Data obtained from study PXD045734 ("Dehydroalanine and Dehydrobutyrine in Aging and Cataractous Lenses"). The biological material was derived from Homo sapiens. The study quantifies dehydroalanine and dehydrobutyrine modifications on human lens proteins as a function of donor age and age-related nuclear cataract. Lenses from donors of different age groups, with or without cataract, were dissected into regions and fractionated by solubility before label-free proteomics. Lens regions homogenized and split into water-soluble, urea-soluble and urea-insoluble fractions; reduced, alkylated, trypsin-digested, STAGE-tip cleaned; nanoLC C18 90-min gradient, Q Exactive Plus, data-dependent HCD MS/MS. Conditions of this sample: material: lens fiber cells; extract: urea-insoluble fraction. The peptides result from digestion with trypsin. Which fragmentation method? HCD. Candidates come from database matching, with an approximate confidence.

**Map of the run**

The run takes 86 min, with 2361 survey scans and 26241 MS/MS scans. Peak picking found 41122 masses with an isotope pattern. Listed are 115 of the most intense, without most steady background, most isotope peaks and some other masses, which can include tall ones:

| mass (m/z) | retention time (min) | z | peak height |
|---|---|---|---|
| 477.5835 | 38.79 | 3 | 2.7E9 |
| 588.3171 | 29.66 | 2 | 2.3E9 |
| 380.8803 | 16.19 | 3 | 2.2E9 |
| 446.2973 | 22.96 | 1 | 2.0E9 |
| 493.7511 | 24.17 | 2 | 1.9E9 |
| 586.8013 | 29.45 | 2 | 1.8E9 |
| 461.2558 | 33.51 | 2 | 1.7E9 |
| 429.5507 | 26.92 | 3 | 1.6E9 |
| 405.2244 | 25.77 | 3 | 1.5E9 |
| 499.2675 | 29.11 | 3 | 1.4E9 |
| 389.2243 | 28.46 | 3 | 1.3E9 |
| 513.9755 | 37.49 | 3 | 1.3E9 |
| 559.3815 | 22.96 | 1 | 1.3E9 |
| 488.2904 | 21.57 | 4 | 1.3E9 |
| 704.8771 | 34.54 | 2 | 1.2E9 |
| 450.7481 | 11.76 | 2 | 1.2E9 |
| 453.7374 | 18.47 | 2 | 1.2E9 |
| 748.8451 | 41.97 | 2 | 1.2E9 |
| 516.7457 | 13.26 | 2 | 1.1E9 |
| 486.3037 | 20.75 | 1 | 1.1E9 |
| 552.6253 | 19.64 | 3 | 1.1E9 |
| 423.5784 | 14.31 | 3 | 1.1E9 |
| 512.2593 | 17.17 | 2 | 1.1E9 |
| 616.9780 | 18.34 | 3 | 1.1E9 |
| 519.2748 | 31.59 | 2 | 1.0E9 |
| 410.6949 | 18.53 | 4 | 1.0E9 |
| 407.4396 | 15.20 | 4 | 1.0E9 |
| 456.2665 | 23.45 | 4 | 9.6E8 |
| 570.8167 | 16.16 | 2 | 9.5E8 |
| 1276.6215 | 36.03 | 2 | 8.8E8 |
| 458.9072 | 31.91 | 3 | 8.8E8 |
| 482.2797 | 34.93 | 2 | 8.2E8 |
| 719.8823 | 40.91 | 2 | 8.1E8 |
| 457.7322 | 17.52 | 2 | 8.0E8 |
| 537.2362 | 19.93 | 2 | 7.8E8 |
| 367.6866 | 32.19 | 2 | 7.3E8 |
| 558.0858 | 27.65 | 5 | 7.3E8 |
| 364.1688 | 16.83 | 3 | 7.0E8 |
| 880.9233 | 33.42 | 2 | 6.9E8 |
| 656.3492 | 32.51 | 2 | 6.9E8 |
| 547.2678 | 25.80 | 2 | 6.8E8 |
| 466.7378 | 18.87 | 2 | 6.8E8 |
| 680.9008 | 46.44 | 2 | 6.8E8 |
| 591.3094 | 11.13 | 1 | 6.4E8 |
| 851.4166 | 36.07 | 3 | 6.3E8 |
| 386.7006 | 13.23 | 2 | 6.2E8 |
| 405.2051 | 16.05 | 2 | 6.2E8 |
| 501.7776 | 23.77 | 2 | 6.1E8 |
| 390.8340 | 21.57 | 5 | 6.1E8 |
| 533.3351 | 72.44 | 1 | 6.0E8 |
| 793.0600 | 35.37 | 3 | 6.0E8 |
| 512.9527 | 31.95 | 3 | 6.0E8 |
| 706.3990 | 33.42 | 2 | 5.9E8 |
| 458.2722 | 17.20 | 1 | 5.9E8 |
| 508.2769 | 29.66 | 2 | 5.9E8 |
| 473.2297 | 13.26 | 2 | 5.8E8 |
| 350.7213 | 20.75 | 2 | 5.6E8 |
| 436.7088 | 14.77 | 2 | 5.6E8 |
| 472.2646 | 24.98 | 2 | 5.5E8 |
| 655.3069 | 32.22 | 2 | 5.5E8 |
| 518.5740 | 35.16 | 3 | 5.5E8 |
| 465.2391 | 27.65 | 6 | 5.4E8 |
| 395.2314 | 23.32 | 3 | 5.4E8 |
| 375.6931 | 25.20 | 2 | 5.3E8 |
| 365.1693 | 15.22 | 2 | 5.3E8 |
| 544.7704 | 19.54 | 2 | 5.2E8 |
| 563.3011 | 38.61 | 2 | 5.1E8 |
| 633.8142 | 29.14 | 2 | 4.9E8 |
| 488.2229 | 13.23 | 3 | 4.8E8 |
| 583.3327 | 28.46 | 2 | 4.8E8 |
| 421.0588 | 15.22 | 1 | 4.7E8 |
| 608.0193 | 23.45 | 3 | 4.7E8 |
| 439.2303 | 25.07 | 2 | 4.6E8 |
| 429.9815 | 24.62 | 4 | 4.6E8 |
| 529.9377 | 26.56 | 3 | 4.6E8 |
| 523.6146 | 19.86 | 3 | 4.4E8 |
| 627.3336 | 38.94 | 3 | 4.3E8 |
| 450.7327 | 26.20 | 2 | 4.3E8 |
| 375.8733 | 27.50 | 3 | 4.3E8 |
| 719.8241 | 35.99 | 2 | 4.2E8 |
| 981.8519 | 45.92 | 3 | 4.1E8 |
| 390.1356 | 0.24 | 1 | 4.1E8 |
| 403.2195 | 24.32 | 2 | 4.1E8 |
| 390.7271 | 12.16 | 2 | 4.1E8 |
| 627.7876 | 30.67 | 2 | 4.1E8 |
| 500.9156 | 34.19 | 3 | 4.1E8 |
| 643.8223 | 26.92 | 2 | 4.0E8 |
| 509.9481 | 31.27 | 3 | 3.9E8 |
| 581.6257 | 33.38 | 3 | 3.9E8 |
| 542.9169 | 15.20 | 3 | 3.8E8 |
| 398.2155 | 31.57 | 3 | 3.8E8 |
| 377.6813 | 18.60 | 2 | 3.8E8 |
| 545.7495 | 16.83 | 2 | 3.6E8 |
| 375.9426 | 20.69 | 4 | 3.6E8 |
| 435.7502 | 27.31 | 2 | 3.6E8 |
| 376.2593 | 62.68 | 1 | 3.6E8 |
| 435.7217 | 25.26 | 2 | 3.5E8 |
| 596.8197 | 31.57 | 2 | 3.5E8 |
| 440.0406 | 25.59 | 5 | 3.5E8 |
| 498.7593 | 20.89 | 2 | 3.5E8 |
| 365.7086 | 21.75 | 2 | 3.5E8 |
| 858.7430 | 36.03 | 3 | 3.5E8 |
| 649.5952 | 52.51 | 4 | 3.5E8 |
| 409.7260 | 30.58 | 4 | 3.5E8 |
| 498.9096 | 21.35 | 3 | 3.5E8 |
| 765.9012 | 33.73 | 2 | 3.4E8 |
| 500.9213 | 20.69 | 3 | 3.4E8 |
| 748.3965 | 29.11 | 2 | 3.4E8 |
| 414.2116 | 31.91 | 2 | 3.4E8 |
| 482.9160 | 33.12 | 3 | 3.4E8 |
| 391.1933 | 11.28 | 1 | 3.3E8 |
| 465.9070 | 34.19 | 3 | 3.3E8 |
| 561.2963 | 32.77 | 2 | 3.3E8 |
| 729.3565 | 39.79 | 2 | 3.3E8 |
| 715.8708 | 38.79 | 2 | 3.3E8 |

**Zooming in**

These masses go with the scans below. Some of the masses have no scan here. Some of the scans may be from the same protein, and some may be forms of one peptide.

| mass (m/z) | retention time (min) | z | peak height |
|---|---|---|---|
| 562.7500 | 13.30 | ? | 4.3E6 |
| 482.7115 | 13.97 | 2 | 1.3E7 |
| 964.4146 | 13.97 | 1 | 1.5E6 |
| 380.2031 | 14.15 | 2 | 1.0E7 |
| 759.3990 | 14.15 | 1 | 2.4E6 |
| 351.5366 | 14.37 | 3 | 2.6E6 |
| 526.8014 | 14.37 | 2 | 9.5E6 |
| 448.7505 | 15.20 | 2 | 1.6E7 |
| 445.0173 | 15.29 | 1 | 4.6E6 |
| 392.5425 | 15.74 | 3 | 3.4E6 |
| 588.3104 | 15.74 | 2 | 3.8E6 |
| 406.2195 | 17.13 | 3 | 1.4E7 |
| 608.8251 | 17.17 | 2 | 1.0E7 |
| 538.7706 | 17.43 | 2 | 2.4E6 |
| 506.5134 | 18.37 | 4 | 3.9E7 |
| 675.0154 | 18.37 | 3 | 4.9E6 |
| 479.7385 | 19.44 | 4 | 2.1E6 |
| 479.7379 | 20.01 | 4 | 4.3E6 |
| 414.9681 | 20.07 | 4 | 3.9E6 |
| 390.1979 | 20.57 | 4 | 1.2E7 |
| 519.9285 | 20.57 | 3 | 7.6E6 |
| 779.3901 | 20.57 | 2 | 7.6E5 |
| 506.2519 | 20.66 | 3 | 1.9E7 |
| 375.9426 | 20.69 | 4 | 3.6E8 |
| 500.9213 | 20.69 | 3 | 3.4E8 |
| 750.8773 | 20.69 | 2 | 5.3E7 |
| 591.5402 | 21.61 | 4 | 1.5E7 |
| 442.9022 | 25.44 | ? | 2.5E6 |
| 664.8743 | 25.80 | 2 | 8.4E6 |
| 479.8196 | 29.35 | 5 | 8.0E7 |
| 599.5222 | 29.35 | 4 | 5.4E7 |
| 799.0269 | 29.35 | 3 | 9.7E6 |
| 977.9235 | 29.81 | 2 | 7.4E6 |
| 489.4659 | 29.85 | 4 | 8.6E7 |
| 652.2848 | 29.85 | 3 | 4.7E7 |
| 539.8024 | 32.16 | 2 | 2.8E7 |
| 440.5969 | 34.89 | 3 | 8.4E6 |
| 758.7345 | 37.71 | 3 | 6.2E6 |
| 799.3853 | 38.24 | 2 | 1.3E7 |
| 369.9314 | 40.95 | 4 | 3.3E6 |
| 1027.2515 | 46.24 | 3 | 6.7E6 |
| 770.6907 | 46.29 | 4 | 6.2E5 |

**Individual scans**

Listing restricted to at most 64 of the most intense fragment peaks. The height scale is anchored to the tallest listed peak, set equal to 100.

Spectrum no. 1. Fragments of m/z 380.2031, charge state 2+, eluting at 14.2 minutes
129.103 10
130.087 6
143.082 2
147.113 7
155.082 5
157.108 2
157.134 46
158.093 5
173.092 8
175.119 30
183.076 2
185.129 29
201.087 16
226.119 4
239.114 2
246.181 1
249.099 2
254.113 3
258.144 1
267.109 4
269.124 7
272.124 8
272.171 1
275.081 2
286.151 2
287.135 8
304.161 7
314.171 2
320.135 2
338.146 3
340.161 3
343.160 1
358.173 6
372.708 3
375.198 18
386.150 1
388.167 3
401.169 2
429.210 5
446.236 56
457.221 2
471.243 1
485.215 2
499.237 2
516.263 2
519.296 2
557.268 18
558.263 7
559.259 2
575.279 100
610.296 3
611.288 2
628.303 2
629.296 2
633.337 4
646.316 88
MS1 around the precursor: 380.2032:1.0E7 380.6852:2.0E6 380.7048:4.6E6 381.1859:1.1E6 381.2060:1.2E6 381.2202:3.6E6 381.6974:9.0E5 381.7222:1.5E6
Sequence: LAEAAER
Confidence: 99%
From: Coiled-coil domain-containing protein 194 (CCDC194, A0A1B0GVG4) (or a close relative)
Labelled peaks: 175.12 y1 +R | 304.16 y2 +E | 375.20 y3 +A | 446.24 y4 +A | 575.28 y5 +E | 646.32 y6 +A | 185.13 b2 +LA | 314.17 b3 +E | 157.11 y1-H2O | 158.09 y1-NH3 | 286.15 y2-H2O | 287.14 y2-NH3 | 358.17 y3-NH3 | 429.21 y4-NH3 | 557.27 y5-H2O | 628.30 y6-H2O | 629.30 y6-NH3 | 157.13 a2 | 143.08 int(AA) | 173.09 int(AE-CO) | 183.08 int(AE-H2O) | 201.09 int(AE) | 254.11 int(AEA-H2O) | 272.12 int(AEA) | 343.16 int(AEAA) | 401.17 int(EAAE)

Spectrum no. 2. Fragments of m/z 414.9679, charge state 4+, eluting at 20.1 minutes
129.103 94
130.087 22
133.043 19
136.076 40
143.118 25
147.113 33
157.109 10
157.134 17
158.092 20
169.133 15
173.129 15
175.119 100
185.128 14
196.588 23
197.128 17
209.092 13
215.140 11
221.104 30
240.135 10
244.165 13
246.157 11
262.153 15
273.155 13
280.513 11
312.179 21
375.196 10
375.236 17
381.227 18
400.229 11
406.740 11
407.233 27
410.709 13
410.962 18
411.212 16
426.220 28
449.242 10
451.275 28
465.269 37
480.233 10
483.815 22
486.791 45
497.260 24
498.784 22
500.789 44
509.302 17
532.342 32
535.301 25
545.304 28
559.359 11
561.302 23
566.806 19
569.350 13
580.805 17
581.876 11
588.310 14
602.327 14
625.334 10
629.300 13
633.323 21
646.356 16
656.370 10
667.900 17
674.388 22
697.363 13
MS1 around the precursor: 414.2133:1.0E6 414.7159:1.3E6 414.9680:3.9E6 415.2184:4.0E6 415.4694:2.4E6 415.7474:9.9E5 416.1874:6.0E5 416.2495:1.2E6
Sequence: RLTSFRPAAC(+57.02)ANHR
Confidence: 99%
From: Beta-crystallin A4 (CRYBA4, P53673)
Labelled peaks: 175.12 y1 +R | 312.18 y2 +H | 426.22 y3 +N | 497.26 y4 +A | 381.23 b6++ | 465.27 b8++ +PA | 500.79 b9++ +A | 580.81 b10++ +C(+57.02) | 411.21 b11+++ +A | 157.11 y1-H2O | 158.09 y1-NH3 | 480.23 y4-NH3 | 588.31 b5-NH3 | 410.71 p-NH3++++ | 240.14 int(PAA) | 449.24 int(LTSF) | 133.04 imm. C(cam) | 410.96 p-NH3++++ M+1

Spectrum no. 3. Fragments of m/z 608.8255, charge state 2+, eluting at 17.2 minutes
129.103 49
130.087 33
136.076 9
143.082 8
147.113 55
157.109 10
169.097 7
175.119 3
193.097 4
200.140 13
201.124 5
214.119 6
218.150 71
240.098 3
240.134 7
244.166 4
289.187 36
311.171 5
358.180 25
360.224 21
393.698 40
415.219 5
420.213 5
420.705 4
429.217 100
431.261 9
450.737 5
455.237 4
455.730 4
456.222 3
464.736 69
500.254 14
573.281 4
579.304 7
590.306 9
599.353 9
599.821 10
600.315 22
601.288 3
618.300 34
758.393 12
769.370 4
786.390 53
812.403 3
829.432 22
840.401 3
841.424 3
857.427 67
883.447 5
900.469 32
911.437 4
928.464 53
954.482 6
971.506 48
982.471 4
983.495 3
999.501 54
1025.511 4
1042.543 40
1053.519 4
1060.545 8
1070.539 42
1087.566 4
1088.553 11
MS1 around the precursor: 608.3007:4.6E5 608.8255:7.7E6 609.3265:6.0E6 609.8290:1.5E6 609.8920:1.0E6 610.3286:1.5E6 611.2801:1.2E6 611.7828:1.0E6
Sequence: RPGGSYPAAAAAK
Confidence: 99%
From: Latent-transforming growth factor beta-binding protein 2 (LTBP2, Q14767)
Labelled peaks: 147.11 y1 +K | 218.15 y2 +A | 289.19 y3 +A | 360.22 y4 +A | 431.26 y5 +A | 599.35 y7 +PA | 1060.55 y12 | 455.24 b5 | 618.30 b6 +Y | 358.18 b7++ +P | 786.39 b8 +A | 393.70 b8++ | 857.43 b9 +A | 429.22 b9++ | 928.46 b10 +A | 464.74 b10++ | 999.50 b11 +A | 500.25 b11++ | 1070.54 b12 +A | 129.10 y1-H2O | 130.09 y1-NH3 | 200.14 y2-H2O | 201.12 y2-NH3 | 769.37 b8-NH3 | 840.40 b9-NH3 | 420.21 b9-H2O++ | 420.71 b9-NH3++ | 911.44 b10-NH3 | 455.73 b10-H2O++ | 456.22 b10-NH3++ | 982.47 b11-NH3 | 1053.52 b12-NH3 | 590.31 a6 | 758.39 a8 | 829.43 a9 | 900.47 a10 | 971.51 a11 | 1042.54 a12 | 599.82 p-H2O++ | 600.32 p-NH3++ | 143.08 int(AA) | 169.10 int(PA) | 214.12 int(AAA) | 240.13 int(PAA) | 311.17 int(PAAA) | 136.08 imm. Y

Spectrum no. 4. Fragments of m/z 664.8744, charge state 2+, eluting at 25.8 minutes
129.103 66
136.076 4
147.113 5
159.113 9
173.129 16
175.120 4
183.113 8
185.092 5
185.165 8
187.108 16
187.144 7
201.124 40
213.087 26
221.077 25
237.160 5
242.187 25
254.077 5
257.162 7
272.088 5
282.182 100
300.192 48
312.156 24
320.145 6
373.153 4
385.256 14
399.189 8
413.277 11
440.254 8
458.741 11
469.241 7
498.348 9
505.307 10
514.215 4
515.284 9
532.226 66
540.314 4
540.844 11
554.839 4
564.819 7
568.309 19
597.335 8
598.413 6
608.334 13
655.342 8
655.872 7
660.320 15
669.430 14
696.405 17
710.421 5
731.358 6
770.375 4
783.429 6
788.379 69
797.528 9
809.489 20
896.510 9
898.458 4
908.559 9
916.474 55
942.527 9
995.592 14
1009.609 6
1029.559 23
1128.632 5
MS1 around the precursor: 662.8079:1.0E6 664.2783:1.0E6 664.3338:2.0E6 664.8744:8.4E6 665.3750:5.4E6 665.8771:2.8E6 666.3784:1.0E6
Sequence: not identified

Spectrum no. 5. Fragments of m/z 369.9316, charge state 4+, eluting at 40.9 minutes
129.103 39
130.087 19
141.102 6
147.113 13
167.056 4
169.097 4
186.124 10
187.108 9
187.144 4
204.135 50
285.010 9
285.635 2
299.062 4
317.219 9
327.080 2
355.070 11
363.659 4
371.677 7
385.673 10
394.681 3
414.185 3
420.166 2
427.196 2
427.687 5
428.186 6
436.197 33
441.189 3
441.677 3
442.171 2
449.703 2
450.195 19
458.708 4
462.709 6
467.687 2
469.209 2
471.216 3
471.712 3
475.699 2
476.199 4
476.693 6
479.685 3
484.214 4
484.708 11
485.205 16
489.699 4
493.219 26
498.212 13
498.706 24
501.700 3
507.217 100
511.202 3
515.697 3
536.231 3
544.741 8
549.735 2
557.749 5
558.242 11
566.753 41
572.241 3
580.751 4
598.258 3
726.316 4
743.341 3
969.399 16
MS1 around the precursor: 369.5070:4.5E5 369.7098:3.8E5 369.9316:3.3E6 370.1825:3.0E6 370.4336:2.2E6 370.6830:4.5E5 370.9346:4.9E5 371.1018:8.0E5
Sequence: LTIFEQENFLGK plus a calcium ion in place of two protons (+37.947 Da), site not determined
Confidence: 40%
From: Beta-crystallin A4 (CRYBA4, P53673), if the peptide is right
Labelled peaks: 147.11 y1 +K | 204.14 y2 +G | 317.22 y3 +L | 129.10 y1-H2O | 130.09 y1-NH3 | 186.12 y2-H2O | 187.11 y2-NH3 | 187.14 a2

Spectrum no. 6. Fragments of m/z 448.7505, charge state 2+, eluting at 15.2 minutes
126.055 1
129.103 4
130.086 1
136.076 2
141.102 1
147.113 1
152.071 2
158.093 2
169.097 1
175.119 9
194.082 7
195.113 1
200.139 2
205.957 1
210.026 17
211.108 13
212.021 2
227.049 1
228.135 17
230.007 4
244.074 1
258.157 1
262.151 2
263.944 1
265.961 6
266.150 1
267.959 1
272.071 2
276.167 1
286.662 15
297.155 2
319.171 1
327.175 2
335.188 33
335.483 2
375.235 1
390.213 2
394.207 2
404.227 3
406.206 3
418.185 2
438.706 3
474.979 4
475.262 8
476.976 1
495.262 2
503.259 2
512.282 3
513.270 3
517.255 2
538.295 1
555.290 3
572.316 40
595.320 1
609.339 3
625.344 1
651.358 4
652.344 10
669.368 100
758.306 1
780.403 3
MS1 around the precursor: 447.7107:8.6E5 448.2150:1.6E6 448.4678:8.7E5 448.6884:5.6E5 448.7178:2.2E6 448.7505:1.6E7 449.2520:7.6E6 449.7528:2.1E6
Sequence: VQPPAQTR
Confidence: 99%
From: Latent-transforming growth factor beta-binding protein 2 (LTBP2, Q14767)
Labelled peaks: 175.12 y1 +R | 276.17 y2 +T | 404.23 y3 +Q | 475.26 y4 +A | 572.32 y5 +P | 286.66 y5++ | 669.37 y6 +P | 335.19 y6++ | 228.14 b2 +VQ | 158.09 y1-NH3 | 258.16 y2-H2O | 555.29 y5-NH3 | 651.36 y6-H2O | 652.34 y6-NH3 | 780.40 y7-NH3 | 390.21 y7-H2O++ | 211.11 b2-NH3 | 200.14 a2 | 141.10 int(PA-CO) | 169.10 int(PA) | 195.11 int(PP) | 266.15 int(PPA) | 297.16 int(PAQ) | 394.21 int(QPPA)

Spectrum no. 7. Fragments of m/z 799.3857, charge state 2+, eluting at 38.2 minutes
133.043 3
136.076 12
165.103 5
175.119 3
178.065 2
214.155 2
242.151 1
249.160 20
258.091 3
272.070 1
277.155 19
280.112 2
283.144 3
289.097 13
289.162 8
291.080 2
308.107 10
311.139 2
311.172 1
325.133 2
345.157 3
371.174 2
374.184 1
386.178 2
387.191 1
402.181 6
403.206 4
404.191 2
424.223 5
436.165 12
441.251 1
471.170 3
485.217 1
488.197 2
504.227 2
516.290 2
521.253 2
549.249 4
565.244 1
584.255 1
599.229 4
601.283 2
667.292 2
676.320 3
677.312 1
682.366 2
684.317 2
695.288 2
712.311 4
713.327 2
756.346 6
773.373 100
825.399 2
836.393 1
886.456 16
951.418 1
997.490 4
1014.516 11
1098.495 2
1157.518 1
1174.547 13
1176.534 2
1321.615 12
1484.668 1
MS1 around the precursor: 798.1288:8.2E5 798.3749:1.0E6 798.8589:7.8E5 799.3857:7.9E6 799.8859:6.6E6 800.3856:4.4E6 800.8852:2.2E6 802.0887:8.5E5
Sequence: IYFC(+57.02)QIPC(+57.02)LNGGR
Confidence: 99%
From: Latent-transforming growth factor beta-binding protein 2 (LTBP2, Q14767)
Labelled peaks: 175.12 y1 +R | 289.16 y3 +GG | 403.21 y4 +N | 516.29 y5 +L | 676.32 y6 +C(+57.02) | 773.37 y7 +P | 387.19 y7++ | 886.46 y8 +I | 1014.52 y9 +Q | 1174.55 y10 +C(+57.02) | 1321.62 y11 +F | 1484.67 y12 +Y | 277.16 b2 +IY | 424.22 b3 +F | 584.26 b4 +C(+57.02) | 712.31 b5 +Q | 825.40 b6 +I | 386.18 y4-NH3 | 756.35 y7-NH3 | 997.49 y9-NH3 | 1157.52 y10-NH3 | 695.29 b5-NH3 | 249.16 a2 | 684.32 a5 | 214.16 int(QI-CO) | 242.15 int(QI) | 258.09 int(PC(+57.02)) | 280.11 int(FC(+57.02)-CO) | 283.14 int(YF-CO) | 289.10 int(C(+57.02)Q) | 308.11 int(FC(+57.02)) | 311.14 int(YF) | 371.17 int(IPC(+57.02)) | 402.18 int(C(+57.02)QI) | 436.17 int(FC(+57.02)Q) | 471.17 int(YFC(+57.02)) | 485.22 int(PC(+57.02)LN) | 549.25 int(FC(+57.02)QI) | 599.23 int(YFC(+57.02)Q) | 133.04 imm. C(cam) | 136.08 imm. Y

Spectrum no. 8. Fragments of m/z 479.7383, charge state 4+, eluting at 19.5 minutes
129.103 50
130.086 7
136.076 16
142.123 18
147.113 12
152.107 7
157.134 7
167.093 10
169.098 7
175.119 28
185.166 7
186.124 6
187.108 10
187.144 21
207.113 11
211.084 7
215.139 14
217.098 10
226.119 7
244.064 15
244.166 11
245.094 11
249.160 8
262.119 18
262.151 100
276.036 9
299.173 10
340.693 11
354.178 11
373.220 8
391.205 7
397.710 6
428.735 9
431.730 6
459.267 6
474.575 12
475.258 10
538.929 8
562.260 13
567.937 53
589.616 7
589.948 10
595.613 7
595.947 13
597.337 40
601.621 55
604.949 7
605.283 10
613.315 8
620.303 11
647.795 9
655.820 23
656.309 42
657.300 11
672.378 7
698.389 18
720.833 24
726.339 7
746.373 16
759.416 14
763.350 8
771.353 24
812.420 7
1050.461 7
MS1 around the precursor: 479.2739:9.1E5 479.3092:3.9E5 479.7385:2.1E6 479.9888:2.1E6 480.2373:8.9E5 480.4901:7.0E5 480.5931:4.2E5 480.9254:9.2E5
Sequence: LTSFRPAAC(+57.02)ANH(+57.02)RDSR
Confidence: 30%
From: Beta-crystallin A4 (CRYBA4, P53673), if the peptide is right
Labelled peaks: 175.12 y1 +R | 262.15 y2 +S | 656.31 y11++ | 538.93 y13+++ +FR | 567.94 y14+++ +S | 601.62 y15+++ +T | 215.14 b2 +LT | 647.80 y11-NH3++ | 187.14 a2

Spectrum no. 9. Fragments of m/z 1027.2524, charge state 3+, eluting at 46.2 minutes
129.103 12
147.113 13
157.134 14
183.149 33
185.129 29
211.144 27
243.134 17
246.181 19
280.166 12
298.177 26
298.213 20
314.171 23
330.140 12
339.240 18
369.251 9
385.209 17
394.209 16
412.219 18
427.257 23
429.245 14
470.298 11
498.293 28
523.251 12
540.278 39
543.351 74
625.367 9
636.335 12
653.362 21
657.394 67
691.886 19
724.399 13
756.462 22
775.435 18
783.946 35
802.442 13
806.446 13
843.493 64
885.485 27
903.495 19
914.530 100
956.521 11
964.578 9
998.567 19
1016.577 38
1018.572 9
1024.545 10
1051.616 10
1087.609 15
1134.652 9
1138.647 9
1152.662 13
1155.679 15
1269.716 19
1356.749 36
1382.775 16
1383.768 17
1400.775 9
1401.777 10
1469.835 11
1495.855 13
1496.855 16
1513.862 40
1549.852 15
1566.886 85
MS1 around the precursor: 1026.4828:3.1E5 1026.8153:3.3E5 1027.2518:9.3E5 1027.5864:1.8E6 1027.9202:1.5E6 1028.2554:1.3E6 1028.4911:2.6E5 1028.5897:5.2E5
Sequence: ALLEAPLKQSTFTLPLSNQLASVNPSLVK
Confidence: 99%
From: Latent-transforming growth factor beta-binding protein 2 (LTBP2, Q14767)
Labelled peaks: 147.11 y1 +K | 246.18 y2 +V | 543.35 y5 +PSL | 657.39 y6 +N | 756.46 y7 +V | 843.49 y8 +S | 914.53 y9 +A | 1155.68 y11 +QL | 1269.72 y12 +N | 1356.75 y13 +S | 1469.84 y14 +L | 1566.89 y15 +P | 783.95 y15++ | 185.13 b2 +AL | 298.21 b3 +L | 427.26 b4 +E | 498.29 b5 +A | 964.58 b9 | 1051.62 b10 +S | 1152.66 b11 +T | 1400.78 b13 +FT | 1513.86 b14 +L | 129.10 y1-H2O | 1138.65 y11-NH3 | 1549.85 y15-NH3 | 775.44 y15-NH3++ | 1134.65 b11-H2O | 1382.78 b13-H2O | 691.89 b13-H2O++ | 1495.86 b14-H2O | 157.13 a2 | 470.30 a5 | 183.15 int(PL-CO) | 211.14 int(PL) | 243.13 int(LE) | 280.17 int(PLS-H2O) | 298.18 int(PLS) | 314.17 int(LEA) | 330.14 int(SNQ) | 339.24 int(PLK) | 412.22 int(PLSN) | 540.28 int(PLSNQ) | 653.36 int(PLSNQL) | 1383.77 b13-H2O M+1 | 1401.78 b13 M+1 | 1496.86 b14-H2O M+1

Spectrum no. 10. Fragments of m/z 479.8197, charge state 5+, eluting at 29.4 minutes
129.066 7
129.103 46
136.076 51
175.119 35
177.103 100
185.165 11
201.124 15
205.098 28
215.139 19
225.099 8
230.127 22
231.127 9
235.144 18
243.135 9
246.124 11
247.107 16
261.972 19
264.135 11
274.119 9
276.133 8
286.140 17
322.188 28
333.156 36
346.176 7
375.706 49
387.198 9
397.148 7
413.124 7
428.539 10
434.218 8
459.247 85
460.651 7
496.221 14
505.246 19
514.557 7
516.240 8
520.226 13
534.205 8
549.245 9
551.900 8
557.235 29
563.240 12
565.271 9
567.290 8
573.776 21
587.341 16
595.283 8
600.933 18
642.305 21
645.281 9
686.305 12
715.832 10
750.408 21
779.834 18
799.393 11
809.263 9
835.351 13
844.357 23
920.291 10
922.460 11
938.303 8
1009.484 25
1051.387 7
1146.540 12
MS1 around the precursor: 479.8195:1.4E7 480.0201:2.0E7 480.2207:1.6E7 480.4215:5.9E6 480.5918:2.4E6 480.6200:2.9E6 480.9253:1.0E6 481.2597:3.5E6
Sequence: GFQYVLEC(+57.02)DHHSGDYKHFR
Confidence: 99%
From: Beta-crystallin A4 (CRYBA4, P53673)
Labelled peaks: 175.12 y1 +R | 322.19 y2 +F | 459.25 y3 +H | 230.13 y3++ | 587.34 y4 +K | 750.41 y5 +Y | 375.71 y5++ | 922.46 y7 +GD | 1009.48 y8 +S | 505.25 y8++ | 1146.54 y9 +H | 573.78 y9++ | 642.31 y10++ +H | 428.54 y10+++ | 779.83 y12++ +C(+57.02)D | 520.23 y12+++ | 844.36 y13++ +E | 563.24 y13+++ | 600.93 y14+++ +L | 205.10 b2 +GF | 333.16 b3 +Q | 496.22 b4 +Y | 595.28 b5 +V | 835.35 y13-H2O++ | 177.10 a2 | 567.29 a5 | 215.14 int(LE-CO) | 225.10 int(HS) | 243.14 int(LE) | 276.13 int(FQ) | 397.15 int(HSGD) | 413.12 int(C(+57.02)DH) | 136.08 imm. Y

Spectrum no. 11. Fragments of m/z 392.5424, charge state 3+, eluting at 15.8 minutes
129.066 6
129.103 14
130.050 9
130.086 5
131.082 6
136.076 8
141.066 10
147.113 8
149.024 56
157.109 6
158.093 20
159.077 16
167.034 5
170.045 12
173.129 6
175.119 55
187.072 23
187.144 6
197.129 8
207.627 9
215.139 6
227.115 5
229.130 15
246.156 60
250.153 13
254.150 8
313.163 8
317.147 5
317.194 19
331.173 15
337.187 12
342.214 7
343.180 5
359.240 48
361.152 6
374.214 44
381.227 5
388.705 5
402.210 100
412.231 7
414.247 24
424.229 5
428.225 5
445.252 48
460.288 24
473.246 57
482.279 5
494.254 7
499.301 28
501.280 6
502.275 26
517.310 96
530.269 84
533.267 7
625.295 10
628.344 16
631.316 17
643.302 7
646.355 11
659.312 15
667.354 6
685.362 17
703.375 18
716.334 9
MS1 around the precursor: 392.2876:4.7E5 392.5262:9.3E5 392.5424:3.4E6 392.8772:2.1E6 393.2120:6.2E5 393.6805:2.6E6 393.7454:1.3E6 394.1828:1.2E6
Sequence: RSSAAGEGTLAR
Confidence: 99%
From: Latent-transforming growth factor beta-binding protein 2 (LTBP2, Q14767)
Labelled peaks: 175.12 y1 +R | 246.16 y2 +A | 359.24 y3 +L | 460.29 y4 +T | 517.31 y5 +G | 646.36 y6 +E | 703.38 y7 +G | 331.17 b3 +RSS | 402.21 b4 +A | 473.25 b5 +A | 530.27 b6 +G | 659.31 b7 +E | 716.33 b8 +G | 157.11 y1-H2O | 158.09 y1-NH3 | 229.13 y2-NH3 | 342.21 y3-NH3 | 499.30 y5-H2O | 250.15 y5-H2O++ | 628.34 y6-H2O | 685.36 y7-H2O | 227.12 b2-NH3 | 313.16 b3-H2O | 374.21 a4 | 445.25 a5 | 502.28 a6 | 631.32 a7 | 129.07 int(AG) | 131.08 int(SA-CO) | 141.07 int(SA-H2O) | 159.08 int(SA) | 187.07 int(GE) | 187.14 int(TL-CO) | 197.13 int(TL-H2O) | 215.14 int(TL) | 317.15 int(SSAA)

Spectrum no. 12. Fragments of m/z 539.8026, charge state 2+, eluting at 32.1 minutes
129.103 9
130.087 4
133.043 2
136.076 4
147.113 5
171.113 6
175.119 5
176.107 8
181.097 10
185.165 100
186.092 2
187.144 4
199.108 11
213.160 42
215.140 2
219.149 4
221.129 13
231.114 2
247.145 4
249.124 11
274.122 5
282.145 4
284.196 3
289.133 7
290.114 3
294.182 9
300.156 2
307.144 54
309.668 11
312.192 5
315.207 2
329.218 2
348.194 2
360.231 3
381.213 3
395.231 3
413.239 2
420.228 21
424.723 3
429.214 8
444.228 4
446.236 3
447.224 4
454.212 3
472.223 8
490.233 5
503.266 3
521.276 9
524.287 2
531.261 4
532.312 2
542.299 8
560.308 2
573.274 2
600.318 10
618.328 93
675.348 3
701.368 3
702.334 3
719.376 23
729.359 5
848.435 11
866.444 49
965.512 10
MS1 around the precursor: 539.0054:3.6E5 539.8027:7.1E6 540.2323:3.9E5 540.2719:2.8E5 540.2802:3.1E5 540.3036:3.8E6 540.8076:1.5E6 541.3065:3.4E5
Sequence: IVFTPTIC(+57.02)K
Confidence: 99%
From: Latent-transforming growth factor beta-binding protein 2 (LTBP2, Q14767)
Labelled peaks: 147.11 y1 +K | 307.14 y2 +C(+57.02) | 420.23 y3 +I | 521.28 y4 +T | 618.33 y5 +P | 309.67 y5++ | 719.38 y6 +T | 866.44 y7 +F | 965.51 y8 +V | 213.16 b2 +IV | 360.23 b3 +F | 129.10 y1-H2O | 130.09 y1-NH3 | 289.13 y2-H2O | 290.11 y2-NH3 | 503.27 y4-H2O | 600.32 y5-H2O | 701.37 y6-H2O | 848.44 y7-H2O | 424.72 y7-H2O++ | 185.17 a2 | 171.11 int(TP-CO) | 181.10 int(TP-H2O) | 187.14 int(TI-CO) | 199.11 int(TP) | 215.14 int(TI) | 219.15 int(VF-CO) | 221.13 int(FT-CO) | 231.11 int(FT-H2O) | 247.15 int(VF) | 249.12 int(FT) | 274.12 int(IC(+57.02)) | 282.15 int(TPT-H2O) | 294.18 int(PTI-H2O) | 300.16 int(TPT) | 312.19 int(PTI) | 348.19 int(VFT) | 413.24 int(TPTI) | 447.22 int(FTPT) | 472.22 int(PTIC(+57.02)) | 133.04 imm. C(cam)

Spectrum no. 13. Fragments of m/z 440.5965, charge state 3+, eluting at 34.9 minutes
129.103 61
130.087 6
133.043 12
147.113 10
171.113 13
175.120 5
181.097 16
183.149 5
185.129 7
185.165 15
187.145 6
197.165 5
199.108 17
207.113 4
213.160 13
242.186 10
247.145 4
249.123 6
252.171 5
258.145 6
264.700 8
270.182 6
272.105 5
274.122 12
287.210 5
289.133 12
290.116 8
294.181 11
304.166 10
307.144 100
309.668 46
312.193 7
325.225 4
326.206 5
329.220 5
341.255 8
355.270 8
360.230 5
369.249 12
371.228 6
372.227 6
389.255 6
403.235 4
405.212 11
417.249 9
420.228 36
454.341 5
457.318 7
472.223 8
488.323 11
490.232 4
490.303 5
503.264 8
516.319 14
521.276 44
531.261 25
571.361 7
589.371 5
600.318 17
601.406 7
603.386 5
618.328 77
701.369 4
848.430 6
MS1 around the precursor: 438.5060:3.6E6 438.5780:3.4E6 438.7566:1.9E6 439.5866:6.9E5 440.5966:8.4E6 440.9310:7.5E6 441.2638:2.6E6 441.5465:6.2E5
Compared with scan 12, the neutral mass is about 241.18 Da heavier. Shared peaks include that scan's y1, y2, y3, y4, y5 and y5++. Shifted by that mass: scan 12's b2 to 454.34 (b4 here), b3 to 601.41 (b5 here).
Sequence: IKIVFTPTIC(+57.02)K
Confidence: 99%
From: Latent-transforming growth factor beta-binding protein 2 (LTBP2, Q14767)
Labelled peaks: 147.11 y1 +K | 307.14 y2 +C(+57.02) | 420.23 y3 +I | 521.28 y4 +T | 618.33 y5 +P | 309.67 y5++ | 242.19 b2 +IK | 355.27 b3 +I | 454.34 b4 +V | 601.41 b5 +F | 129.10 y1-H2O | 130.09 y1-NH3 | 289.13 y2-H2O | 290.12 y2-NH3 | 503.26 y4-H2O | 600.32 y5-H2O | 701.37 y6-H2O | 848.43 y7-H2O | 171.11 int(TP-CO) | 181.10 int(TP-H2O) | 185.17 int(IV-CO) | 199.11 int(TP) | 213.16 int(IV) | 247.15 int(VF) | 249.12 int(FT) | 274.12 int(IC(+57.02)) | 294.18 int(PTI-H2O) | 312.19 int(PTI) | 341.26 int(KIV) | 360.23 int(IVF) | 472.22 int(PTIC(+57.02)) | 488.32 int(KIVF) | 133.04 imm. C(cam)

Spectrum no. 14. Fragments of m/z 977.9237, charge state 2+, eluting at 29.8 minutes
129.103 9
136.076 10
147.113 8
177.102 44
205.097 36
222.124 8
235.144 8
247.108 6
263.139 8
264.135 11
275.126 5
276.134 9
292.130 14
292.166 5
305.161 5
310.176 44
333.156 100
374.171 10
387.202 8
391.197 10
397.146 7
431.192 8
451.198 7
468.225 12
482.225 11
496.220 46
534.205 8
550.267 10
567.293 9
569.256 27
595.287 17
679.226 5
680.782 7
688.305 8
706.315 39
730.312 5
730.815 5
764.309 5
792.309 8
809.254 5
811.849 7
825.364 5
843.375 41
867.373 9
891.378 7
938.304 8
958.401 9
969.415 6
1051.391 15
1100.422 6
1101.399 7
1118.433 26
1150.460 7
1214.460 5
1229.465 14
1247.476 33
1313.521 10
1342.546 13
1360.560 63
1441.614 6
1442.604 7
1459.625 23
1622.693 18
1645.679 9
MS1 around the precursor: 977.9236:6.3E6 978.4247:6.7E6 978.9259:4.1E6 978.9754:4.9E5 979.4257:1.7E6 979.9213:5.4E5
Compared with scan 10, the neutral mass is about 440.23 Da lighter. The peaks in common include scan 10's b2, b3, b4 and b5. Shifted by that mass: that scan's y4 to 147.11 (y1 here), y5 to 310.18 (y2 here), y7 to 482.23 (y4 here), y8 to 569.26 (y5 here), y9 to 706.32 (y6 here).
Sequence: GFQYVLEC(+57.02)DHHSGDYK
Confidence: 99%
From: Beta-crystallin A4 (CRYBA4, P53673)
Labelled peaks: 147.11 y1 +K | 310.18 y2 +Y | 482.23 y4 +GD | 569.26 y5 +S | 706.32 y6 +H | 843.38 y7 +H | 958.40 y8 +D | 1118.43 y9 +C(+57.02) | 1247.48 y10 +E | 1360.56 y11 +L | 680.78 y11++ | 1459.63 y12 +V | 730.31 y12++ | 1622.69 y13 +Y | 811.85 y13++ | 205.10 b2 +GF | 333.16 b3 +Q | 496.22 b4 +Y | 595.29 b5 +V | 1645.68 b14 | 129.10 y1-H2O | 292.17 y2-H2O | 688.31 y6-H2O | 825.36 y7-H2O | 1100.42 y9-H2O | 1101.40 y9-NH3 | 1229.47 y10-H2O | 1342.55 y11-H2O | 1441.61 y12-H2O | 1442.60 y12-NH3 | 867.37 y14-NH3++ | 177.10 a2 | 305.16 a3 | 468.23 a4 | 567.29 a5 | 969.42 p-NH3++ | 235.14 int(YV-CO) | 263.14 int(YV) | 264.14 int(QY-CO) | 275.13 int(HH) | 276.13 int(FQ) | 292.13 int(QY) | 391.20 int(QYV) | 397.15 int(HSGD) | 136.08 imm. Y | 730.82 y12++ M+1

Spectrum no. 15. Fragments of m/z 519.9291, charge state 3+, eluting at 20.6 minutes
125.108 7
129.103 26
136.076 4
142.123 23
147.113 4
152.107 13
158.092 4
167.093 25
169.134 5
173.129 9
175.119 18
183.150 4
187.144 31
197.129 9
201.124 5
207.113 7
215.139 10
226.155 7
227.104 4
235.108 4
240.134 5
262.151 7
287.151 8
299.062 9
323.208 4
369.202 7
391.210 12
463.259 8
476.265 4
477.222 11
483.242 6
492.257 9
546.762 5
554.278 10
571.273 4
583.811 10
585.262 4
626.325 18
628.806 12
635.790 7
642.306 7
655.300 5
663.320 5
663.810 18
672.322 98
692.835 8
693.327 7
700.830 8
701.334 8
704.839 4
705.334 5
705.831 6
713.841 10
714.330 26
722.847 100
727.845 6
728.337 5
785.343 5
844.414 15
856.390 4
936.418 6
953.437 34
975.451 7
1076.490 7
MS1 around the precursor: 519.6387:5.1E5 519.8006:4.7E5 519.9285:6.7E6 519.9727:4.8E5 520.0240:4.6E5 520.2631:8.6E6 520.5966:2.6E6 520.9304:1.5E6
Sequence: LTSFRPAAC(+57.02)ANH(+57.02)R
Confidence: 90%
From: Beta-crystallin A4 (CRYBA4, P53673)
Labelled peaks: 175.12 y1 +R | 369.20 y2 +H(+57.02) | 483.24 y3 +N | 554.28 y4 +A | 785.34 y6 +AC(+57.02) | 856.39 y7 +A | 953.44 y8 +P | 477.22 y8++ | 628.81 y10++ +FR | 672.32 y11++ +S | 722.85 y12++ +T | 215.14 b2 +LT | 158.09 y1-NH3 | 936.42 y8-NH3 | 546.76 y9-NH3++ | 663.32 y11-H2O++ | 663.81 y11-NH3++ | 713.84 y12-H2O++ | 714.33 y12-NH3++ | 197.13 b2-H2O | 187.14 a2 | 207.11 int(SF-CO) | 235.11 int(SF) | 240.13 int(PAA) | 391.21 int(SFR) | 492.26 int(TSFR)

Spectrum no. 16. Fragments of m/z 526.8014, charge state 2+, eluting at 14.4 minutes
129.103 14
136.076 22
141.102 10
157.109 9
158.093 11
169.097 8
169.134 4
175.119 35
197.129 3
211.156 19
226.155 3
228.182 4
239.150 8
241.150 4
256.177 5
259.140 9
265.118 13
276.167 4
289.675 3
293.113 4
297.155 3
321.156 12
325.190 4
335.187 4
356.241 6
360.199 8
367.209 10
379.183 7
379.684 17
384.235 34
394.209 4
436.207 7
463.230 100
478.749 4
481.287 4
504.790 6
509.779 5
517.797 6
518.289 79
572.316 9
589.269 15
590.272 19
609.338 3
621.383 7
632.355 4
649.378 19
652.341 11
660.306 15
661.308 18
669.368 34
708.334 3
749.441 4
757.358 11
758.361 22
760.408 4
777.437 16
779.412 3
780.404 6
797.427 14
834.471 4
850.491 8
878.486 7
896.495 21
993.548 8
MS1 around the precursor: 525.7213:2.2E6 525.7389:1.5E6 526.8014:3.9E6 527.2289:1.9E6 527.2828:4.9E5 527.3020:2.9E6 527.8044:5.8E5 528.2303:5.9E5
Relative to scan 6, the neutral mass is about 156.10 Da heavier. Shared peaks include that scan's y1, y2, y5, y6 and y6++. Moved by the same mass: scan 6's b2 to 384.24 (b3 here).
Sequence: RVQPPAQTR
Confidence: 99%
From: Latent-transforming growth factor beta-binding protein 2 (LTBP2, Q14767)
Labelled peaks: 175.12 y1 +R | 276.17 y2 +T | 572.32 y5 +PAQ | 669.37 y6 +P | 335.19 y6++ | 797.43 y7 +Q | 896.50 y8 +V | 256.18 b2 +RV | 384.24 b3 +Q | 481.29 b4 +P | 241.15 b4++ | 289.68 b5++ +P | 649.38 b6 +A | 325.19 b6++ | 777.44 b7 +Q | 878.49 b8 +T | 157.11 y1-H2O | 158.09 y1-NH3 | 259.14 y2-NH3 | 652.34 y6-NH3 | 779.41 y7-H2O | 780.40 y7-NH3 | 239.15 b2-NH3 | 367.21 b3-NH3 | 632.36 b6-NH3 | 760.41 b7-NH3 | 228.18 a2 | 356.24 a3 | 621.38 a6 | 749.44 a7 | 850.49 a8 | 517.80 p-H2O++ | 518.29 p-NH3++ | 141.10 int(PA-CO) | 169.10 int(PA) | 297.16 int(PAQ) | 394.21 int(QPPA)
Likely interfering peptide: YEPAGGDANR, 2+, precursor 525.24. Ions: 293.11 b2 | 360.20 y3 | 589.27 y6 | 660.31 y7 | 757.36 y8

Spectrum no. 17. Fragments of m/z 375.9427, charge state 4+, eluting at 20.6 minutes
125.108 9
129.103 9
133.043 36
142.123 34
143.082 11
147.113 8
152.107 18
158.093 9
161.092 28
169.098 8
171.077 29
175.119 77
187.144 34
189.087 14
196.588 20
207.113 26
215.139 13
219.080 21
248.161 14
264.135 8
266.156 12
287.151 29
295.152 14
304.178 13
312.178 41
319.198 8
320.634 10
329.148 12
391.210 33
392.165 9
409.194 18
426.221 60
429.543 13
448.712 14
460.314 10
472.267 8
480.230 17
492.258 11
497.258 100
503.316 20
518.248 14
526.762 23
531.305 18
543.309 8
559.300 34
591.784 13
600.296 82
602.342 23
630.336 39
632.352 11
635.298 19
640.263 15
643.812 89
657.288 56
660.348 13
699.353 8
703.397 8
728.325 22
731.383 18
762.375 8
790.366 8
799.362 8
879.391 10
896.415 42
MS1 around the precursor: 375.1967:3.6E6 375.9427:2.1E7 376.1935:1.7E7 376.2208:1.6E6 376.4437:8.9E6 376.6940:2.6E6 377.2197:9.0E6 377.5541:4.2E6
Compared with scan 15, this peptide measures about 57.02 Da lighter. The peaks in common include that scan's b2 and y1. Moved by the same mass: that scan's y2 to 312.18, y3 to 426.22, y4 to 497.26, y6 to 728.33, y7 to 799.36.
Sequence: LTSFRPAAC(+57.02)ANHR
Confidence: 99%
From: Beta-crystallin A4 (CRYBA4, P53673)
Labelled peaks: 175.12 y1 +R | 312.18 y2 +H | 426.22 y3 +N | 497.26 y4 +A | 657.29 y5 +C(+57.02) | 329.15 y5++ | 728.33 y6 +A | 799.36 y7 +A | 896.42 y8 +P | 448.71 y8++ | 526.76 y9++ +R | 600.30 y10++ +F | 643.81 y11++ +S | 429.54 y11+++ | 215.14 b2 +LT | 158.09 y1-NH3 | 295.15 y2-NH3 | 409.19 y3-NH3 | 480.23 y4-NH3 | 640.26 y5-NH3 | 320.63 y5-NH3++ | 879.39 y8-NH3 | 518.25 y9-NH3++ | 591.78 y10-NH3++ | 635.30 y11-NH3++ | 187.14 a2 | 143.08 int(AA) | 161.09 int(TS-CO) | 169.10 int(PA) | 171.08 int(TS-H2O) | 189.09 int(TS) | 304.18 int(FR) | 391.21 int(SFR) | 472.27 int(FRPA) | 492.26 int(TSFR) | 133.04 imm. C(cam)

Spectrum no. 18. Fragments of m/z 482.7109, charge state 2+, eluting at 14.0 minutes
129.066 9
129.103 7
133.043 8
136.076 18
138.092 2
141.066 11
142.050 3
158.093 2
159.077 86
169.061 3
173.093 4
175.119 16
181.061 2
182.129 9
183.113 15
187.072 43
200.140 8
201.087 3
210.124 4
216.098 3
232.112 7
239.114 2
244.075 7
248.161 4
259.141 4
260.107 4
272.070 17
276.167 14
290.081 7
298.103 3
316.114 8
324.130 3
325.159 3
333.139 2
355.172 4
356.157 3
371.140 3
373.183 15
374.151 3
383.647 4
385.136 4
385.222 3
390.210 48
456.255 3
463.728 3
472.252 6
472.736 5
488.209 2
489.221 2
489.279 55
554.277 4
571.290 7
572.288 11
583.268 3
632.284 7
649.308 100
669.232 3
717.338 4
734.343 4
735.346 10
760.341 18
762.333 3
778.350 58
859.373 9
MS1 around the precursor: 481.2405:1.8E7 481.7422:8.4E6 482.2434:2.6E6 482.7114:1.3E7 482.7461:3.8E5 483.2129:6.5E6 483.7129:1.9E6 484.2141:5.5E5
Sequence: DAEC(+57.02)VNTR
Confidence: 99%
From: Latent-transforming growth factor beta-binding protein 2 (LTBP2, Q14767)
Labelled peaks: 175.12 y1 +R | 276.17 y2 +T | 390.21 y3 +N | 489.28 y4 +V | 649.31 y5 +C(+57.02) | 325.16 y5++ | 778.35 y6 +E | 187.07 b2 +DA | 316.11 b3 +E | 158.09 y1-NH3 | 259.14 y2-NH3 | 373.18 y3-NH3 | 472.25 y4-NH3 | 632.28 y5-NH3 | 760.34 y6-H2O | 169.06 b2-H2O | 298.10 b3-H2O | 159.08 a2 | 173.09 int(AE-CO) | 201.09 int(AE) | 216.10 int(NT) | 232.11 int(C(+57.02)V-CO) | 260.11 int(C(+57.02)V) | 272.07 int(EC(+57.02)-H2O) | 290.08 int(EC(+57.02)) | 374.15 int(C(+57.02)VN) | 133.04 imm. C(cam)

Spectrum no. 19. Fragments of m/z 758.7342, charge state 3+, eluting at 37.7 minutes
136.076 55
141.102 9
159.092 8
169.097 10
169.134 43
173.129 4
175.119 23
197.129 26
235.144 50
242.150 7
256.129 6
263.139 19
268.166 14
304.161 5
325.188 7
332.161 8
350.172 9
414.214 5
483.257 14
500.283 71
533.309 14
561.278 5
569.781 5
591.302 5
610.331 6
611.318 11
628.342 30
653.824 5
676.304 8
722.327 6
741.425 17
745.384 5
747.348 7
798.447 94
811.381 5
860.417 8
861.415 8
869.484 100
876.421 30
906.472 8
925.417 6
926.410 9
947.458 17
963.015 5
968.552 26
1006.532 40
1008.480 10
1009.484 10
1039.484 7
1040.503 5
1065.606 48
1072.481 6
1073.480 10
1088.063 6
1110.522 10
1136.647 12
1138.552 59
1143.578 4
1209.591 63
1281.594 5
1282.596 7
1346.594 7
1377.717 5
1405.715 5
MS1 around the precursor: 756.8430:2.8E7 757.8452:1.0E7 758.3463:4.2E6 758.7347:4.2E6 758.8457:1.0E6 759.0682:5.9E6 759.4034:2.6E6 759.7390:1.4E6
Sequence: VYSLFREQDAPVAGLQPVER
Confidence: 99%
From: Latent-transforming growth factor beta-binding protein 2 (LTBP2, Q14767)
Labelled peaks: 175.12 y1 +R | 304.16 y2 +E | 500.28 y4 +PV | 628.34 y5 +Q | 741.43 y6 +L | 798.45 y7 +G | 869.48 y8 +A | 968.55 y9 +V | 1065.61 y10 +P | 533.31 y10++ | 1136.65 y11 +A | 906.47 y16++ | 963.02 y17++ +L | 1006.53 y18++ +S | 1088.06 y19++ +Y | 263.14 b2 +VY | 350.17 b3 +S | 1138.55 b9 | 569.78 b9++ | 1209.59 b10 +A | 653.82 b11++ +P | 1405.72 b12 +V | 483.26 y4-NH3 | 611.32 y5-NH3 | 332.16 b3-H2O | 235.14 a2 | 1377.72 a12 | 141.10 int(AP-CO) | 169.10 int(AP) | 169.13 int(PV-CO) | 197.13 int(PV) | 242.15 int(LQ) | 268.17 int(APV) | 325.19 int(QPV) | 561.28 int(FREQ) | 136.08 imm. Y

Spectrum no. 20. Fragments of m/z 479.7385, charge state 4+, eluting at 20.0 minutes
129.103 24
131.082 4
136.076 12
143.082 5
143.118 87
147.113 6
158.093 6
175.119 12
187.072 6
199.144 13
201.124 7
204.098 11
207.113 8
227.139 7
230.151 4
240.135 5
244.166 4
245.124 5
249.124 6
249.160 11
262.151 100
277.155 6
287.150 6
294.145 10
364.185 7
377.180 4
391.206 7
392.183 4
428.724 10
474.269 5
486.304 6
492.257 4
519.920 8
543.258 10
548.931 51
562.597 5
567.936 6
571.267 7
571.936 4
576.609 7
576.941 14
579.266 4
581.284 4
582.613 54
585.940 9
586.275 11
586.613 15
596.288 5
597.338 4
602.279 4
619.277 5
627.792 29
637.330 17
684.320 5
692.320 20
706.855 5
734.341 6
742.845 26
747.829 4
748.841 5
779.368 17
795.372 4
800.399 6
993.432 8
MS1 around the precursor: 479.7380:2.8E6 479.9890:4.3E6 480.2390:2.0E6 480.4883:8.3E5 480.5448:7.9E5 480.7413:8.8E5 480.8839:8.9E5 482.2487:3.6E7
Sequence: (+57.02)-LTSFRPAAC(+57.02)ANHRDSR
Confidence: 85%
From: Beta-crystallin A4 (CRYBA4, P53673)
Labelled peaks: 175.12 y1 +R | 262.15 y2 +S | 377.18 y3 +D | 579.27 y10++ | 627.79 y11++ +P | 519.92 y13+++ +FR | 548.93 y14+++ +S | 582.61 y15+++ +T | 581.28 b15+++ | 158.09 y1-NH3 | 245.12 y2-NH3 | 619.28 y11-NH3++ | 143.12 a1 | 244.17 a2 | 143.08 int(AA) | 240.14 int(PAA) | 391.21 int(SFR) | 492.26 int(TSFR)

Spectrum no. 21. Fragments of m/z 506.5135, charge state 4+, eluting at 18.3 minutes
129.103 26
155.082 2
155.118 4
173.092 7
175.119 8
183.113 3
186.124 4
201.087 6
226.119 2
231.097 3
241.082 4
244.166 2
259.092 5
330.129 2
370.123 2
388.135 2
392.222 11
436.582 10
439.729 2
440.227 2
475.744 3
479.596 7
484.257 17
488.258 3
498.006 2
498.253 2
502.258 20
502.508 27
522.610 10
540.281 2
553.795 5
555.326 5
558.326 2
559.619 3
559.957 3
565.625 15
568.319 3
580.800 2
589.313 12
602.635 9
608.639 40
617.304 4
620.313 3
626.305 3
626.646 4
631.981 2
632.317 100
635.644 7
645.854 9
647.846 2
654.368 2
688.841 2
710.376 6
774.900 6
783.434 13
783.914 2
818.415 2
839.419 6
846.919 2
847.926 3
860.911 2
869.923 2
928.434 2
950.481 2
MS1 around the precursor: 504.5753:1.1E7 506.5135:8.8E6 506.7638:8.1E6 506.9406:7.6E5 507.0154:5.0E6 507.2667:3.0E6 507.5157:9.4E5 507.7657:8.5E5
Sequence: KAEEEELARPPREQGQR
Confidence: 99%
From: Latent-transforming growth factor beta-binding protein 2 (LTBP2, Q14767)
Labelled peaks: 175.12 y1 +R | 488.26 y4 +QGQ | 617.30 y5 +E | 484.26 y8++ +PPR | 654.37 y11++ +LAR | 436.58 y11+++ | 479.60 y12+++ +E | 522.61 y13+++ +E | 847.93 y14++ +E | 565.63 y14+++ | 608.64 y15+++ +E | 632.32 y16+++ +A | 950.48 y8-NH3 | 475.74 y8-NH3++ | 553.80 y9-NH3++ | 589.31 y10-NH3++ | 645.85 y11-NH3++ | 710.38 y12-NH3++ | 774.90 y13-NH3++ | 839.42 y14-NH3++ | 183.11 b2-NH3 | 502.26 p-NH3++++ | 173.09 int(AE-CO) | 201.09 int(AE) | 231.10 int(EE-CO) | 241.08 int(EE-H2O) | 259.09 int(EE) | 330.13 int(AEE) | 370.12 int(EEE-H2O) | 388.14 int(EEE) | 502.51 p-NH3++++ M+1

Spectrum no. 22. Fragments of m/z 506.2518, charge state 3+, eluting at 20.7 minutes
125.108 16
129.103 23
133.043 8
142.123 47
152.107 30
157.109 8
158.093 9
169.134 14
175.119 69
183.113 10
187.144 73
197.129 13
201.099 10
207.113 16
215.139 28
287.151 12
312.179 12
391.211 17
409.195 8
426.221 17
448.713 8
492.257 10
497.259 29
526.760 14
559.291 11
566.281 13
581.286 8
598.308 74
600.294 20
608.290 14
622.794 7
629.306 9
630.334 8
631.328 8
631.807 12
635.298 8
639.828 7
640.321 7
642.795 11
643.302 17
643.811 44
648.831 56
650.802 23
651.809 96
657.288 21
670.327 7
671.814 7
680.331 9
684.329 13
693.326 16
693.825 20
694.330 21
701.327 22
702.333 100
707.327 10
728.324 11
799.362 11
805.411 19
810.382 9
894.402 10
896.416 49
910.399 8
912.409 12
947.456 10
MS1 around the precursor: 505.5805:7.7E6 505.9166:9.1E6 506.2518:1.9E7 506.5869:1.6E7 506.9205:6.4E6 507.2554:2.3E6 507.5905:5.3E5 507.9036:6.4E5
Sequence: not identified

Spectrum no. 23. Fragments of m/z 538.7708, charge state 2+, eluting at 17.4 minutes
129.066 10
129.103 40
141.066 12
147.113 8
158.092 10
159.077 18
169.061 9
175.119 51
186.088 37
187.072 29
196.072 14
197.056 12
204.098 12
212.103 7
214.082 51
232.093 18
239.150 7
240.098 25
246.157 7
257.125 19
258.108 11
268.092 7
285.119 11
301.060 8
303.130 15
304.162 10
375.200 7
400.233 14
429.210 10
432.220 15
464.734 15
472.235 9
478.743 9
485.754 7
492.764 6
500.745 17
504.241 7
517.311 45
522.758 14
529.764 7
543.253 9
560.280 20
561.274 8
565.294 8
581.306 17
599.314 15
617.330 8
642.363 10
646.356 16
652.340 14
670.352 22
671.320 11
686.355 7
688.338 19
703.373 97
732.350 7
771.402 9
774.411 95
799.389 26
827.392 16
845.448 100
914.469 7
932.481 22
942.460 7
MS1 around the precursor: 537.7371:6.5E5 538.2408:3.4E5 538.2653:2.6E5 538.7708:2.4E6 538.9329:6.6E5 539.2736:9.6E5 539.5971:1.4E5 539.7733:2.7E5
Compared with scan 11, this peptide measures about 99.08 Da lighter. Recurring here: that scan's y1, y2, y5, y6 and y7. Shifted by that mass: that scan's b3 to 232.09 (b2 here), b4 to 303.13 (b3 here).
Sequence: (+57.02)-SSAAGEGTLAR
Confidence: 85%
From: Latent-transforming growth factor beta-binding protein 2 (LTBP2, Q14767)
Labelled peaks: 175.12 y1 +R | 246.16 y2 +A | 517.31 y5 +GTL | 646.36 y6 +E | 703.37 y7 +G | 774.41 y8 +A | 845.45 y9 +A | 932.48 y10 +S | 232.09 b2 +(+57.02)-SS | 303.13 b3 +A | 158.09 y1-NH3 | 914.47 y10-H2O | 214.08 b2-H2O | 285.12 b3-H2O | 204.10 a2 | 529.76 p-H2O++ | 129.07 int(AG) | 141.07 int(SA-H2O) | 159.08 int(SA) | 169.06 int(GE-H2O) | 187.07 int(GE) | 240.10 int(AGE-H2O) | 258.11 int(AGE)

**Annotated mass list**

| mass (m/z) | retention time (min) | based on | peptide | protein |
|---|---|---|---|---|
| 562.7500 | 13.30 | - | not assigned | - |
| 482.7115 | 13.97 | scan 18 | DAEC(+57.02)VNTR | LTBP2 |
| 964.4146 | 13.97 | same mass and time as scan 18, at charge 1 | DAEC(+57.02)VNTR | LTBP2 |
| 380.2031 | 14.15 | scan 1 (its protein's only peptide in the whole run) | LAEAAER | CCDC194 (or a close relative) (rests on one peptide) |
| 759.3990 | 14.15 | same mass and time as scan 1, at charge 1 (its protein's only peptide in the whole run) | LAEAAER | CCDC194 (or a close relative) (rests on one peptide) |
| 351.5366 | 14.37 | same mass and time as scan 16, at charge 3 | RVQPPAQTR | LTBP2 |
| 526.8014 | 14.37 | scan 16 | RVQPPAQTR | LTBP2 |
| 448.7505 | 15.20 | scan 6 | VQPPAQTR | LTBP2 |
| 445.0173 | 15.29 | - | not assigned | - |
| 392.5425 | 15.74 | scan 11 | RSSAAGEGTLAR | LTBP2 |
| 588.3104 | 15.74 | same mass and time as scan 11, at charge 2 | RSSAAGEGTLAR | LTBP2 |
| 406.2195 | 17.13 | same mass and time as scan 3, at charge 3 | RPGGSYPAAAAAK | LTBP2 |
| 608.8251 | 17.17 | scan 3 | RPGGSYPAAAAAK | LTBP2 |
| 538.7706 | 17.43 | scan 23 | (+57.02)-SSAAGEGTLAR | LTBP2 |
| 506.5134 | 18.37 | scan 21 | KAEEEELARPPREQGQR | LTBP2 |
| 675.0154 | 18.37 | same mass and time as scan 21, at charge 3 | KAEEEELARPPREQGQR | LTBP2 |
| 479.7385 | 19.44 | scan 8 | LTSFRPAAC(+57.02)ANH(+57.02)RDSR (only a guess) | CRYBA4, if the peptide is right |
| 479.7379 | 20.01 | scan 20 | (+57.02)-LTSFRPAAC(+57.02)ANHRDSR | CRYBA4 |
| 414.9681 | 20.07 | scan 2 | RLTSFRPAAC(+57.02)ANHR | CRYBA4 |
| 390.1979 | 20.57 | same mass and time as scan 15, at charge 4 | LTSFRPAAC(+57.02)ANH(+57.02)R | CRYBA4 |
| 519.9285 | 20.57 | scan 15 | LTSFRPAAC(+57.02)ANH(+57.02)R | CRYBA4 |
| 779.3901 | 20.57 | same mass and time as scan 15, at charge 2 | LTSFRPAAC(+57.02)ANH(+57.02)R | CRYBA4 |
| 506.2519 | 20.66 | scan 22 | not assigned | - |
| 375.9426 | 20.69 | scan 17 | LTSFRPAAC(+57.02)ANHR | CRYBA4 |
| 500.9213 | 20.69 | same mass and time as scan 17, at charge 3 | LTSFRPAAC(+57.02)ANHR | CRYBA4 |
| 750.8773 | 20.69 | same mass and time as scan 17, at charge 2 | LTSFRPAAC(+57.02)ANHR | CRYBA4 |
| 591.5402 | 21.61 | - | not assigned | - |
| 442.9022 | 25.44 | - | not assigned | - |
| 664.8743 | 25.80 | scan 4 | not assigned | - |
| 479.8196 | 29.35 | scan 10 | GFQYVLEC(+57.02)DHHSGDYKHFR | CRYBA4 |
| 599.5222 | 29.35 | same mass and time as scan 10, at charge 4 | GFQYVLEC(+57.02)DHHSGDYKHFR | CRYBA4 |
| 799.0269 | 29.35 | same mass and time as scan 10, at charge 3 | GFQYVLEC(+57.02)DHHSGDYKHFR | CRYBA4 |
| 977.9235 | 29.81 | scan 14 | GFQYVLEC(+57.02)DHHSGDYK | CRYBA4 |
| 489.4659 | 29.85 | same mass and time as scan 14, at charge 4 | GFQYVLEC(+57.02)DHHSGDYK | CRYBA4 |
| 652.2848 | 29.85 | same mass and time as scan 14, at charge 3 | GFQYVLEC(+57.02)DHHSGDYK | CRYBA4 |
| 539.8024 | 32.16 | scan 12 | IVFTPTIC(+57.02)K | LTBP2 |
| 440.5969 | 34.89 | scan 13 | IKIVFTPTIC(+57.02)K | LTBP2 |
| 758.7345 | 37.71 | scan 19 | VYSLFREQDAPVAGLQPVER | LTBP2 |
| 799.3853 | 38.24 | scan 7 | IYFC(+57.02)QIPC(+57.02)LNGGR | LTBP2 |
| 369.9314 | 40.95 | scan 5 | LTIFEQENFLGK with a calcium ion in place of two protons (+37.947 Da) (unlocalised) (only a guess) | CRYBA4, if the peptide is right |
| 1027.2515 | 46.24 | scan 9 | ALLEAPLKQSTFTLPLSNQLASVNPSLVK | LTBP2 |
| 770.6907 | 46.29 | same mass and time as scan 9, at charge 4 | ALLEAPLKQSTFTLPLSNQLASVNPSLVK | LTBP2 |

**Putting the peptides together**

- Scans 2, 10, 14, 15, 17 and 20: 5 peptides of Beta-crystallin A4 (CRYBA4, P53673). These scans cover residues 90-106 and 159-177 of its 196 residues. Scans 5 and 8 may belong here too.
- Scans 3, 6, 7, 9, 11, 12, 13, 16, 18, 19, 21 and 23: 12 peptides of Latent-transforming growth factor beta-binding protein 2 (LTBP2, Q14767). These scans cover residues 55-87, 114-122, 248-259, 351-361, 397-409, 447-475, 634-641 and 743-759 of its 1821 residues.